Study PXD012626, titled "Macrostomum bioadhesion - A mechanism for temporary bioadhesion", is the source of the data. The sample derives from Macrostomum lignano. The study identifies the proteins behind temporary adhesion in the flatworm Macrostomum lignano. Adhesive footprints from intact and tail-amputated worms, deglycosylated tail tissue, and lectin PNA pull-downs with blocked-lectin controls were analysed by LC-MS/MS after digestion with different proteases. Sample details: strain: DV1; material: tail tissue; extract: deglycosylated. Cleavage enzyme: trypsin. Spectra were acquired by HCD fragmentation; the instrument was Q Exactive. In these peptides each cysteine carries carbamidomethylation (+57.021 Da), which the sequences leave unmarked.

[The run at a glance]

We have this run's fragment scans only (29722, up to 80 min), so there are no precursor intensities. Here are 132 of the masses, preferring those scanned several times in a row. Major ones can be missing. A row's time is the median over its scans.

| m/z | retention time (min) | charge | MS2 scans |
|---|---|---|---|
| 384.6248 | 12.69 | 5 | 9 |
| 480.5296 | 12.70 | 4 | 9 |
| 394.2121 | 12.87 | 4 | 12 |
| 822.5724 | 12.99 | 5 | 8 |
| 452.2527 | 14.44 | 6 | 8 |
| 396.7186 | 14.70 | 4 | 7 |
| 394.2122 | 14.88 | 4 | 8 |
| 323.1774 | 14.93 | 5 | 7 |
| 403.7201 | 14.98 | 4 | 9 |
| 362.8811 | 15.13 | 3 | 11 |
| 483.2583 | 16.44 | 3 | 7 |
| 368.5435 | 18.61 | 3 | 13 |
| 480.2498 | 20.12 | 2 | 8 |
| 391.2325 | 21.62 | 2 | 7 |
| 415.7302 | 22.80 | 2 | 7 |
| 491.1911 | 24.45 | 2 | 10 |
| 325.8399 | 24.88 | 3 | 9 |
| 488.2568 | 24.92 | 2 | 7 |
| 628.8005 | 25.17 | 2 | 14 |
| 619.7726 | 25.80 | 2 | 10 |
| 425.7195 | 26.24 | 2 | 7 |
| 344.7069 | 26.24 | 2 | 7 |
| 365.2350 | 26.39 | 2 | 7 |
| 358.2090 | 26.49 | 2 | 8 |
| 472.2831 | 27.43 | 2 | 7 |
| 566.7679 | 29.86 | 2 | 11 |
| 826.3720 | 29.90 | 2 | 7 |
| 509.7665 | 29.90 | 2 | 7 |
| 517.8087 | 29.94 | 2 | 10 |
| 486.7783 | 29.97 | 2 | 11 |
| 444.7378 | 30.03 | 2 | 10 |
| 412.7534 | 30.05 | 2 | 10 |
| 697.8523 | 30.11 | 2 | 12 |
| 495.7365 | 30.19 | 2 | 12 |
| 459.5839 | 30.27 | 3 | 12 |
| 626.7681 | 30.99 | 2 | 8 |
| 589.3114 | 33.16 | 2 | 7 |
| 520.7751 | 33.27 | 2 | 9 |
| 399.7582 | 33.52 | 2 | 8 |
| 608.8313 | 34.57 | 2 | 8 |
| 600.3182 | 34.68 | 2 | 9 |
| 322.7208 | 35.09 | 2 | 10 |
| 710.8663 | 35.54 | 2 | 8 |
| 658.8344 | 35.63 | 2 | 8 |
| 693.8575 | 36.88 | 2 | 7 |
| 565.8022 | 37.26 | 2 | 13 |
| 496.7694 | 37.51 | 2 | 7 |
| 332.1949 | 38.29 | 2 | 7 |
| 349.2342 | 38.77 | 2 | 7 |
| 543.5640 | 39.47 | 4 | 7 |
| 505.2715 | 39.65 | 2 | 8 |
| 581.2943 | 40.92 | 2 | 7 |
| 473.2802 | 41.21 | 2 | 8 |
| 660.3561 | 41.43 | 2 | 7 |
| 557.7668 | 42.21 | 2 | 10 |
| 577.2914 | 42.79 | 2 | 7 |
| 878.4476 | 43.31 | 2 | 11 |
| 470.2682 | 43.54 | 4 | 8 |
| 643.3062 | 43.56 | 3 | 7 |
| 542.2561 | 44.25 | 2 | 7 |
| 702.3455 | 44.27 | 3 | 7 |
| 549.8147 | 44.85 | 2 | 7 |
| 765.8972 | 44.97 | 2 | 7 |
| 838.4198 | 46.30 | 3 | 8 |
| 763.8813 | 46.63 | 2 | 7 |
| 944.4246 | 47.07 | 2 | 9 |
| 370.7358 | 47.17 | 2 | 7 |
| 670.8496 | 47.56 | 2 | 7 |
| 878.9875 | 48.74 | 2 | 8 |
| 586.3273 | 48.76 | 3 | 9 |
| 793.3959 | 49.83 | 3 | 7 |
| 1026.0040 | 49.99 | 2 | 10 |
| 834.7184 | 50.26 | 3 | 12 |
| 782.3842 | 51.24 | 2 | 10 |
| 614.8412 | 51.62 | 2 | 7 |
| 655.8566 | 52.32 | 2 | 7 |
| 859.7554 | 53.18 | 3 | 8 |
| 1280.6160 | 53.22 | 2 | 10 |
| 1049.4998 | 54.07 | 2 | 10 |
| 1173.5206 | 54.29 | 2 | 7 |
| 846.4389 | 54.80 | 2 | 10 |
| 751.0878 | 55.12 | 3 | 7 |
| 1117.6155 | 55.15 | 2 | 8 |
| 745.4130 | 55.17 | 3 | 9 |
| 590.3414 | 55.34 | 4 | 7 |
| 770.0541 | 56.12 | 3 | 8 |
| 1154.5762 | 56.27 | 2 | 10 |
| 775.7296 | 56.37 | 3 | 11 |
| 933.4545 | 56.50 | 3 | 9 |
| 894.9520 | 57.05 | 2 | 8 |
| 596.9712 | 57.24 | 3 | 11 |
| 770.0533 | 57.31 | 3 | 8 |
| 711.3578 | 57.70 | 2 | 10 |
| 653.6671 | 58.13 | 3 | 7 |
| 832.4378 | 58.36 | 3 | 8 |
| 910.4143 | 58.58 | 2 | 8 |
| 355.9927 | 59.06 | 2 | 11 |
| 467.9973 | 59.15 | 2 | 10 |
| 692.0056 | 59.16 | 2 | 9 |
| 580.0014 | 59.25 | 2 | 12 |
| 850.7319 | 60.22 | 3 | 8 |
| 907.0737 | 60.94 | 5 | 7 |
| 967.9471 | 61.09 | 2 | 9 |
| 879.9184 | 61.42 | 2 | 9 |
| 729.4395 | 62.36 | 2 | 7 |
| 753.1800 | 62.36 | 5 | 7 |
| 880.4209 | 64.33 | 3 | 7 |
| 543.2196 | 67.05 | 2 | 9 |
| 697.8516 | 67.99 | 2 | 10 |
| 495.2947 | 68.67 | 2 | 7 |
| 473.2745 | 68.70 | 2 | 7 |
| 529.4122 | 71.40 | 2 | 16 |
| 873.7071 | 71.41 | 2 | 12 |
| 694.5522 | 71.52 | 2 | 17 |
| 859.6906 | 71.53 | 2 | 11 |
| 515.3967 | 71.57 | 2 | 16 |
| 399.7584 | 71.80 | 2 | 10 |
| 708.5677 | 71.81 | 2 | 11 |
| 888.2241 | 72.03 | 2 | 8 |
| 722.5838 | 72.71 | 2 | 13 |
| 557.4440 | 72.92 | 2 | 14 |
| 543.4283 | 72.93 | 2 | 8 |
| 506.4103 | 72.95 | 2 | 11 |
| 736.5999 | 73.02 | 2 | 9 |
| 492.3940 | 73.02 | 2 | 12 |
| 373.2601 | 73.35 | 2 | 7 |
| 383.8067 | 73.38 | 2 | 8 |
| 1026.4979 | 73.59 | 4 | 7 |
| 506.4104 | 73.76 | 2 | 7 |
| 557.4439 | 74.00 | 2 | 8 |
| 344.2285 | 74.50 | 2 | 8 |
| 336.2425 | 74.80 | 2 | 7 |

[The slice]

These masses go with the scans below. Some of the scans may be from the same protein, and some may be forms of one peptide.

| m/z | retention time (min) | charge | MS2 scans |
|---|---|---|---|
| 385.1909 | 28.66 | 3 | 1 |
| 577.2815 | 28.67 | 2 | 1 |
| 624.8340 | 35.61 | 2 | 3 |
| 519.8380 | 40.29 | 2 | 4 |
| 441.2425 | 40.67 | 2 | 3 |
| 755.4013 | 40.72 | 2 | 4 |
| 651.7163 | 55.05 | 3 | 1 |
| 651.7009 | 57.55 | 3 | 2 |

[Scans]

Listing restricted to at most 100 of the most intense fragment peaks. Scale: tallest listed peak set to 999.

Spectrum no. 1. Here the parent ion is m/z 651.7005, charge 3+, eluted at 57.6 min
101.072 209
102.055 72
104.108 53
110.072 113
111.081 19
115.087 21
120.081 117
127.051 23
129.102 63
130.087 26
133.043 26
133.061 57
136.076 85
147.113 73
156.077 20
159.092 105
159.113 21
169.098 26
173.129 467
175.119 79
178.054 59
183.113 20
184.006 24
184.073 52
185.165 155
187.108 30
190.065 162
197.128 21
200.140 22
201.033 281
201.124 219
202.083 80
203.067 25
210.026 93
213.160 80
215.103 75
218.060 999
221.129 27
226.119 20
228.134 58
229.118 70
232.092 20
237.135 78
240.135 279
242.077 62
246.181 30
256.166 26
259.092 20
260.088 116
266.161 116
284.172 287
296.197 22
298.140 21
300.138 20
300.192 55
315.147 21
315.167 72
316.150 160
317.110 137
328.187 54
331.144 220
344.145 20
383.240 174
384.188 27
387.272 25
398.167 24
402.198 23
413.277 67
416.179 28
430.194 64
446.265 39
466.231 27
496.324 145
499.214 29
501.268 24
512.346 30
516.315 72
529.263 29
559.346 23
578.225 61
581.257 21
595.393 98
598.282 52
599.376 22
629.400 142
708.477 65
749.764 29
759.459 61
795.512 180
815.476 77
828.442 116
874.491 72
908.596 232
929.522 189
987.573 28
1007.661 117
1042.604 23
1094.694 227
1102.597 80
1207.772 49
Proposed sequence: GCIVDSNLSVLSLVIVHK - almost certain, 99%
From: Small ribosomal subunit protein eS6 (BOX15_Mlig027410g1, A0A267EI14)
What each peak is:
147.113,y1
284.172,y2
383.240,y3
496.324,y4
595.393,y5
708.477,y6
795.512,y7
908.596,y8
1007.661,y9
1094.694,y10
1207.772,y11
218.060,b2
331.144,b3
129.102,y1-H2O
130.087,y1-NH3
266.161,y2-H2O
190.065,a2
300.192,int LSV
315.167,int SNL
317.110,int DSN
328.187,int IVD
402.198,int SNLS
413.277,int LSVL
416.179,int VDSN
430.194,int DSNL
110.072,Imm-H
133.043,Imm-C(cam)
Likely co-fragmented peptide: SLDLDSIIAEVK, 2+, precursor 651.86. Ions: b2 201.124, y2 246.181, b3 316.150, y5 559.346, y7 759.459, y8 874.491, y9 987.573, y10 1102.597

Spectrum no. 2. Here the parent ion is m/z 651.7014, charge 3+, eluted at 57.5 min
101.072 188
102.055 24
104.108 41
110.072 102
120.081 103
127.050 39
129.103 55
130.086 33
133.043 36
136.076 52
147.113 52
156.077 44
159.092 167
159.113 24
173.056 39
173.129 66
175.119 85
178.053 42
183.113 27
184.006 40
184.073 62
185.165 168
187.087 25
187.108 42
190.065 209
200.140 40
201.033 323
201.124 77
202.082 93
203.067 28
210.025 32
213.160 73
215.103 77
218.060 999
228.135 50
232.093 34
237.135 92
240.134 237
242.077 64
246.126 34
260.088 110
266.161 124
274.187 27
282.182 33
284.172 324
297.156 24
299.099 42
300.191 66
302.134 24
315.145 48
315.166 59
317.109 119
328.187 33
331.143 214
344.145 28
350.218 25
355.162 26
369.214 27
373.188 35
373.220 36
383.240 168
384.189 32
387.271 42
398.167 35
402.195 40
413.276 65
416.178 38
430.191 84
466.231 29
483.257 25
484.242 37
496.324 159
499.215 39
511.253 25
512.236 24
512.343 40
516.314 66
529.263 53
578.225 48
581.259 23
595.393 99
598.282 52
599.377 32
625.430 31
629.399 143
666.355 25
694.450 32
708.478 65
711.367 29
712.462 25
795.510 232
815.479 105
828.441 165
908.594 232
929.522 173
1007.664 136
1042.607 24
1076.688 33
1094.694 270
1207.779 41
The same precursor as scan 1 and at about the same time. Shared peaks include that scan's y4, y5, y6, y7, y8, y9, y10 and y11.
Proposed sequence: GCIVDSNLSVLSLVIVHK - almost certain, 99%
From: Small ribosomal subunit protein eS6 (BOX15_Mlig027410g1, A0A267EI14)
What each peak is:
147.113,y1
284.172,y2
383.240,y3
496.324,y4
595.393,y5
708.478,y6
795.510,y7
908.594,y8
1007.664,y9
1094.694,y10
1207.779,y11
218.060,b2
331.143,b3
129.103,y1-H2O
130.086,y1-NH3
266.161,y2-H2O
1076.688,y10-H2O
190.065,a2
282.182,int LSV-H2O
297.156,int SNL-H2O
299.099,int DSN-H2O
300.191,int LSV
302.134,int VDS
315.166,int SNL
317.109,int DSN
328.187,int IVD
350.218,int IVH
373.188,int CIV
413.276,int LSVL
416.178,int VDSN
430.191,int DSNL
110.072,Imm-H
133.043,Imm-C(cam)

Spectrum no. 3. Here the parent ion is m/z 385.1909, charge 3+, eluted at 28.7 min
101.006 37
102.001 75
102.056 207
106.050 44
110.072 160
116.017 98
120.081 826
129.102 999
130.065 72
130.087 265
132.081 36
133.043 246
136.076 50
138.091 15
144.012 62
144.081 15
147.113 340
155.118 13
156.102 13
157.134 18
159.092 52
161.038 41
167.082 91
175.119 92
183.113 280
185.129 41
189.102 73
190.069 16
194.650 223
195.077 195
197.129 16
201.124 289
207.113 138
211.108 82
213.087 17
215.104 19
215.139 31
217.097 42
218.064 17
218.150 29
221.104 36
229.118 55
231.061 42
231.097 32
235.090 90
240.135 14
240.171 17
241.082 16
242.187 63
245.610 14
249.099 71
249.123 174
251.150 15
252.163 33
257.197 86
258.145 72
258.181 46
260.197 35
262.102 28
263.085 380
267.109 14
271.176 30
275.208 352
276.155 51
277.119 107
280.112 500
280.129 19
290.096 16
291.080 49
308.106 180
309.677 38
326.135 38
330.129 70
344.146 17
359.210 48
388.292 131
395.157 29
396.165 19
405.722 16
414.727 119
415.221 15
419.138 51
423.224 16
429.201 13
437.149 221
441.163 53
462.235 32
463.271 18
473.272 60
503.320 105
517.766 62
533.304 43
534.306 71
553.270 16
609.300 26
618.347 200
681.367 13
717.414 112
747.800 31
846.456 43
Proposed sequence: CFEVDDIKK - almost certain, 99%
From: Small ribosomal subunit protein eS6 (BOX15_Mlig027410g1, A0A267EI14)
What each peak is:
147.113,y1
275.208,y2
388.292,y3
194.650,y3^2
503.320,y4
252.163,y4^2
618.347,y5
309.677,y5^2
717.414,y6
359.210,y6^2
846.456,y7
308.106,b2
437.149,b3
129.102,y1-H2O
130.087,y1-NH3
257.197,y2-H2O
258.181,y2-NH3
414.727,y7-H2O^2
415.221,y7-NH3^2
290.096,b2-H2O
419.138,b3-H2O
133.043,a1
280.112,a2
201.124,int EV-CO
211.108,int EV-H2O
215.104,int VD
229.118,int EV
231.061,int DD
242.187,int IK
249.123,int FE-CO
277.119,int FE
326.135,int EVD-H2O
330.129,int VDD
344.146,int EVD
102.056,Imm-E
120.081,Imm-F

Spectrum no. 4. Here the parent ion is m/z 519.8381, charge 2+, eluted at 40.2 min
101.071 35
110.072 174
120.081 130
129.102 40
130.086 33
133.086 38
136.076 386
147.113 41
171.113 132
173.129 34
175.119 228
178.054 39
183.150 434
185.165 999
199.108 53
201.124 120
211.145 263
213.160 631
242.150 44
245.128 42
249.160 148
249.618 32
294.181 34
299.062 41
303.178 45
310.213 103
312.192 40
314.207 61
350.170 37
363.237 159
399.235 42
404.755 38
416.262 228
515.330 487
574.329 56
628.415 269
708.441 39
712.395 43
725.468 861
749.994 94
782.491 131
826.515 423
Proposed sequence: LVTPIVLQR - almost certain, 99%
From: Small ribosomal subunit protein eS6 (BOX15_Mlig027410g1, A0A267EI14)
What each peak is:
175.119,y1
303.178,y2
416.262,y3
515.330,y4
628.415,y5
725.468,y6
363.237,y6^2
826.515,y7
213.160,b2
314.207,b3
399.235,y3-NH3
708.441,y6-NH3
404.755,y7-H2O^2
185.165,a2
171.113,int TP-CO
173.129,int VT-CO
183.150,int PI-CO
199.108,int TP
201.124,int VT
211.145,int PI
242.150,int LQ
294.181,int TPI-H2O
310.213,int PIV
312.192,int TPI
101.071,Imm-Q

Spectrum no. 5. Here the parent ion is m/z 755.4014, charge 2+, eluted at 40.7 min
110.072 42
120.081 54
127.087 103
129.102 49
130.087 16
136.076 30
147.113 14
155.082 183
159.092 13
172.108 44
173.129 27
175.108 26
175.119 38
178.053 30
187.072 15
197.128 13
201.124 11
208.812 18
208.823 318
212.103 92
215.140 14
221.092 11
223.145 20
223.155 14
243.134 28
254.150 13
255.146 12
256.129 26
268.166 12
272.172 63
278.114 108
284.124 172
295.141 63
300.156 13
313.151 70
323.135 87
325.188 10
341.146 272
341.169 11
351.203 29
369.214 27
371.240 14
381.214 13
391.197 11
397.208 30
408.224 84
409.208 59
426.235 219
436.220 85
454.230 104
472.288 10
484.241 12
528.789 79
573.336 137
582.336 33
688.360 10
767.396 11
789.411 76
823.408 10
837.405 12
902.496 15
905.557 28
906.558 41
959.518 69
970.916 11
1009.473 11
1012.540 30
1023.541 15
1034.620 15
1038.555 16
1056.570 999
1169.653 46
Proposed sequence: GPGEIPGLTDTTVPR - almost certain, 99%
From: Small ribosomal subunit protein eS6 (BOX15_Mlig027410g1, A0A267EI14)
What each peak is:
175.119,y1
272.172,y2
371.240,y3
472.288,y4
573.336,y5
688.360,y6
789.411,y7
902.496,y8
959.518,y9
1056.570,y10
528.789,y10^2
1169.653,y11
155.082,b2
212.103,b3
341.146,b4
454.230,b5
255.146,y2-NH3
1038.555,y10-H2O
323.135,b4-H2O
436.220,b5-H2O
127.087,a2
313.151,a4
426.235,a5
173.129,int TV-CO
187.072,int GE
197.128,int VP
201.124,int TV
215.140,int LT
243.134,int EI
268.166,int IPG
284.124,int PGE
300.156,int GEI
369.214,int PGLT
397.208,int PGEI
484.241,int PGLTD

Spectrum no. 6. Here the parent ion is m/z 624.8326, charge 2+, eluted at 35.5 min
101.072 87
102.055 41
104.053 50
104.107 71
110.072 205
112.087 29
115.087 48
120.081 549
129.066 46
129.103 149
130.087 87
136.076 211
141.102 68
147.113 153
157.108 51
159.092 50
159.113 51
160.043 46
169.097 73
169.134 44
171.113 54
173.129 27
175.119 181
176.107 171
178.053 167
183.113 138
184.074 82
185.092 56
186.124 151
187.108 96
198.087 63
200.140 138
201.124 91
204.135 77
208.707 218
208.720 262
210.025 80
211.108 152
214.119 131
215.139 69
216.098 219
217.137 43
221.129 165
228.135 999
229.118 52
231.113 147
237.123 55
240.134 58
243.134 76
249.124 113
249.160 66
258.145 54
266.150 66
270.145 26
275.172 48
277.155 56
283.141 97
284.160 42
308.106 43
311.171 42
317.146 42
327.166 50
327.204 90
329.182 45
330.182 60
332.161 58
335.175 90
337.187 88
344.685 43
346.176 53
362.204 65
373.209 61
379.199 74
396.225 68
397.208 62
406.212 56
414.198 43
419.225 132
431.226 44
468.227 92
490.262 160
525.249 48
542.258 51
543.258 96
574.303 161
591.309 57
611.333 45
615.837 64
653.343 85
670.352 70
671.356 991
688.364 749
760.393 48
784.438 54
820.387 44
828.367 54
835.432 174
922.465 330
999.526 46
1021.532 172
Proposed sequence: INVSFPTAGSQK - almost certain, 99%
From: Small ribosomal subunit protein eS6 (BOX15_Mlig027410g1, A0A267EI14)
What each peak is:
147.113,y1
275.172,y2
362.204,y3
419.225,y4
490.262,y5
591.309,y6
688.364,y7
344.685,y7^2
835.432,y8
922.465,y9
1021.532,y10
228.135,b2
327.204,b3
129.103,y1-H2O
130.087,y1-NH3
258.145,y2-NH3
670.352,y7-H2O
211.108,b2-NH3
396.225,b4-H2O
397.208,b4-NH3
200.140,a2
198.087,int AGS-H2O
216.098,int AGS
270.145,int PTA
317.146,int TAGS
327.166,int PTAG
332.161,int SFP
346.176,int FPT
414.198,int PTAGS
431.226,int VSFP
542.258,int PTAGSQ
101.072,Imm-Q
120.081,Imm-F
Likely co-fragmented peptide: FTTNLPPAAMGK, 2+, precursor 624.33. Ions: y2 204.135, b2 249.124, y3 335.175, y4 406.212, y6 574.303, y7 671.356, y8 784.438, y10 999.526

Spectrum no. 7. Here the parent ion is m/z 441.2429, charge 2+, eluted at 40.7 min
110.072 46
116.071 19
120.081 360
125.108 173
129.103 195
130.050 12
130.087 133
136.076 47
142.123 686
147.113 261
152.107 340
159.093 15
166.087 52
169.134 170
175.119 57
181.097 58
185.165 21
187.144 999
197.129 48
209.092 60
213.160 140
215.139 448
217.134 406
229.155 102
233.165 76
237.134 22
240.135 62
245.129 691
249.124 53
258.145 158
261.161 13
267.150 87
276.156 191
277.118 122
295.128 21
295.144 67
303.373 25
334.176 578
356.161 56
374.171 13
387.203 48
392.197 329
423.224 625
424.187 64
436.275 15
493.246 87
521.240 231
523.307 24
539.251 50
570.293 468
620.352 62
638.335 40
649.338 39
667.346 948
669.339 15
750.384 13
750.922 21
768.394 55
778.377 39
Proposed sequence: LTPFFEK - almost certain, 99%
From: Small ribosomal subunit protein eS6 (BOX15_Mlig027410g1, A0A267EI14)
What each peak is:
147.113,y1
276.156,y2
423.224,y3
570.293,y4
667.346,y5
334.176,y5^2
768.394,y6
215.139,b2
129.103,y1-H2O
130.087,y1-NH3
258.145,y2-H2O
649.338,y5-H2O
750.384,y6-H2O
197.129,b2-H2O
187.144,a2
217.134,int PF-CO
245.129,int PF
249.124,int FE-CO
267.150,int FF-CO
277.118,int FE
295.144,int FF
392.197,int PFF
424.187,int FFE
493.246,int TPFF
521.240,int PFFE
120.081,Imm-F

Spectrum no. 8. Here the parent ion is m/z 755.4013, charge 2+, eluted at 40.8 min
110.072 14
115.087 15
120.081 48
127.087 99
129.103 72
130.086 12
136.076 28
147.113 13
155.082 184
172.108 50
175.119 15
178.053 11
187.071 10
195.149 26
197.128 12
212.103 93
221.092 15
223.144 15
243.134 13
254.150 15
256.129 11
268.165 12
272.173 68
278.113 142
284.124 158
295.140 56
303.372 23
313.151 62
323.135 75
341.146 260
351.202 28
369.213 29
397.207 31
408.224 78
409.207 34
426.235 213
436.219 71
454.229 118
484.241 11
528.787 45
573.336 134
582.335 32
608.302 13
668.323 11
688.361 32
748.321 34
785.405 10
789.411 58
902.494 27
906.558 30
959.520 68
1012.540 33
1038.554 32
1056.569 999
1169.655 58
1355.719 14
Same precursor as scan 5 and at about the same time. Recurring here: scan 5's y5, y6, y7, y8, y9, y10, y10^2 and y11.
Proposed sequence: GPGEIPGLTDTTVPR - almost certain, 99%
From: Small ribosomal subunit protein eS6 (BOX15_Mlig027410g1, A0A267EI14)
What each peak is:
175.119,y1
272.173,y2
573.336,y5
688.361,y6
789.411,y7
902.494,y8
959.520,y9
1056.569,y10
528.787,y10^2
1169.655,y11
1355.719,y13
155.082,b2
212.103,b3
341.146,b4
454.229,b5
608.302,b7
1038.554,y10-H2O
323.135,b4-H2O
436.219,b5-H2O
127.087,a2
313.151,a4
426.235,a5
187.071,int GE
197.128,int VP
243.134,int EI
268.165,int IPG
284.124,int PGE
369.213,int PGLT
397.207,int PGEI
484.241,int PGLTD

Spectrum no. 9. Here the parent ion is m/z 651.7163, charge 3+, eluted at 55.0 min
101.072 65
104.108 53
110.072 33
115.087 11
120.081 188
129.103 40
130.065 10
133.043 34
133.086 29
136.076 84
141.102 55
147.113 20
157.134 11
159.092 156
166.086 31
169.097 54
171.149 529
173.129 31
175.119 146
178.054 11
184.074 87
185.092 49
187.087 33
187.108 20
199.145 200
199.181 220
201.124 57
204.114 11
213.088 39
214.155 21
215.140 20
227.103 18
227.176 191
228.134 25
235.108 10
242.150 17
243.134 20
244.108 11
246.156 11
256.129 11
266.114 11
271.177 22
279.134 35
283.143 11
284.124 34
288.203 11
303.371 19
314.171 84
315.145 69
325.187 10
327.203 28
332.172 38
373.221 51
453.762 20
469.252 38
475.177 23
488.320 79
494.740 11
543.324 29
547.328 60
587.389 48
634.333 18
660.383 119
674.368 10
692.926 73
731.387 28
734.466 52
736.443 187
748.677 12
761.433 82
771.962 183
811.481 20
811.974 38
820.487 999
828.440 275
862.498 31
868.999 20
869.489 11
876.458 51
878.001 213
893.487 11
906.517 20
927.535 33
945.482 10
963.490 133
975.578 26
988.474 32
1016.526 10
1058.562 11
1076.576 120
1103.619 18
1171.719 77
Proposed sequence: VVDPASGRPVLQFVSILR - almost certain, 99%
From: Nudix hydrolase domain-containing protein (BOX15_Mlig031650g1, A0A267DGM8)
What each peak is:
175.119,y1
288.203,y2
488.320,y4
587.389,y5
1171.719,y10
692.926,y12^2
736.443,y13^2
771.962,y14^2
820.487,y15^2
547.328,y15^3
878.001,y16^2
927.535,y17^2
199.145,b2
314.171,b3
271.177,y2-NH3
811.481,y15-H2O^2
811.974,y15-NH3^2
868.999,y16-H2O^2
869.489,y16-NH3^2
171.149,a2
141.102,int PA-CO
169.097,int PA
173.129,int SI-CO
185.092,int DP-CO
187.108,int VS
199.181,int IL-CO
201.124,int SI
213.088,int DP
214.155,int LQ-CO
227.176,int IL
242.150,int LQ
256.129,int PAS
284.124,int DPA
469.252,int PASGR
101.072,Imm-Q
120.081,Imm-F

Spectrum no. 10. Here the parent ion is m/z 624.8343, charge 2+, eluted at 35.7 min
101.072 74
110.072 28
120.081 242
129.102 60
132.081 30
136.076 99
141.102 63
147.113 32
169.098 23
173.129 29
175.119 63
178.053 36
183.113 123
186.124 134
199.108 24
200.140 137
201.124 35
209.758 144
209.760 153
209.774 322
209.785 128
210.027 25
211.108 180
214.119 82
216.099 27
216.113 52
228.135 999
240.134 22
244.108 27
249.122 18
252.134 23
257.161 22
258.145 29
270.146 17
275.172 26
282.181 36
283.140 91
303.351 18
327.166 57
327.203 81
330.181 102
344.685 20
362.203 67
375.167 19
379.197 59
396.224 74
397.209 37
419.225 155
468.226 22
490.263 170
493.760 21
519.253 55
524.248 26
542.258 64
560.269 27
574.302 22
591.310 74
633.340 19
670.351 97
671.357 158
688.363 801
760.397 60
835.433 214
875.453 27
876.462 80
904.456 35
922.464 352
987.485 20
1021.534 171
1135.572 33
Same precursor as scan 6 and at about the same time. The peaks in common include scan 6's y4, y5, y6, y7, y7^2, y8, y9 and y10.
Proposed sequence: INVSFPTAGSQK - almost certain, 99%
From: Small ribosomal subunit protein eS6 (BOX15_Mlig027410g1, A0A267EI14)
What each peak is:
147.113,y1
275.172,y2
362.203,y3
419.225,y4
490.263,y5
591.310,y6
688.363,y7
344.685,y7^2
835.433,y8
922.464,y9
1021.534,y10
1135.572,y11
228.135,b2
327.203,b3
129.102,y1-H2O
257.161,y2-H2O
258.145,y2-NH3
670.351,y7-H2O
904.456,y9-H2O
211.108,b2-NH3
396.224,b4-H2O
397.209,b4-NH3
200.140,a2
186.124,int NV-CO
199.108,int PT
214.119,int NV
216.099,int SQ
252.134,int PTA-H2O
270.146,int PTA
327.166,int PTAG
542.258,int PTAGSQ
101.072,Imm-Q
120.081,Imm-F

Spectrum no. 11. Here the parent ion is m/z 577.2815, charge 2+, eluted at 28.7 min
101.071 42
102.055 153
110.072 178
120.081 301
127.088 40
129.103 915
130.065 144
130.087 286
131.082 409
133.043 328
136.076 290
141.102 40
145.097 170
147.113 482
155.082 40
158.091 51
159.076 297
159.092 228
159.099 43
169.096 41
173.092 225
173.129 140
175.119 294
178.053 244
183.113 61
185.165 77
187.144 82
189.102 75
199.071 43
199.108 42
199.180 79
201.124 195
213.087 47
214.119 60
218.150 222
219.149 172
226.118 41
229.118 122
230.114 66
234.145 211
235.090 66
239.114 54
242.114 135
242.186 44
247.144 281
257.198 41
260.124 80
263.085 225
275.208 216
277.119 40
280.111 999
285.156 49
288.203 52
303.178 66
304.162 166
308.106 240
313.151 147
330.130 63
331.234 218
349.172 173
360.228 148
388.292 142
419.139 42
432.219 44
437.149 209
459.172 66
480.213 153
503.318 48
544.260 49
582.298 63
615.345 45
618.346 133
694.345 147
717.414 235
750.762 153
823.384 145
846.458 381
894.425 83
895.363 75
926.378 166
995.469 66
Same neutral mass as scan 3, in a different charge state and at about the same time. Shared peaks include that scan's b3, y1, y2, y3, y4, y5, y6 and y7.
Proposed sequence: CFEVDDIKK - almost certain, 99%
From: Small ribosomal subunit protein eS6 (BOX15_Mlig027410g1, A0A267EI14)
What each peak is:
147.113,y1
275.208,y2
388.292,y3
503.318,y4
618.346,y5
717.414,y6
846.458,y7
308.106,b2
437.149,b3
129.103,y1-H2O
130.087,y1-NH3
257.198,y2-H2O
419.139,b3-H2O
133.043,a1
280.111,a2
330.130,int VDD
459.172,int EVDD
102.055,Imm-E
120.081,Imm-F

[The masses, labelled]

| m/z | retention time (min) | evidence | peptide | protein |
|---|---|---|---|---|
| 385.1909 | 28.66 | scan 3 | CFEVDDIKK | Small ribosomal subunit protein eS6 (A0A267EI14) |
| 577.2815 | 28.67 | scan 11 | CFEVDDIKK | Small ribosomal subunit protein eS6 (A0A267EI14) |
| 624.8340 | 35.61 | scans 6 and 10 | INVSFPTAGSQK | Small ribosomal subunit protein eS6 (A0A267EI14) |
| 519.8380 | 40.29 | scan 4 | LVTPIVLQR | Small ribosomal subunit protein eS6 (A0A267EI14) |
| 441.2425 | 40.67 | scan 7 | LTPFFEK | Small ribosomal subunit protein eS6 (A0A267EI14) |
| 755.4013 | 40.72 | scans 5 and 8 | GPGEIPGLTDTTVPR | Small ribosomal subunit protein eS6 (A0A267EI14) |
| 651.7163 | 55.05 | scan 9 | VVDPASGRPVLQFVSILR | Nudix hydrolase domain-containing protein (A0A267DGM8) |
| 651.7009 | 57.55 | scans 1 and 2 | GCIVDSNLSVLSLVIVHK | Small ribosomal subunit protein eS6 (A0A267EI14) |

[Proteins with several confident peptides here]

- Scans 1, 2, 3, 4, 5, 6, 7, 8, 10 and 11: 6 peptides of Small ribosomal subunit protein eS6 (BOX15_Mlig027410g1, A0A267EI14). These scans cover residues 5-32, 101-133 and 182-190 of its 246 residues.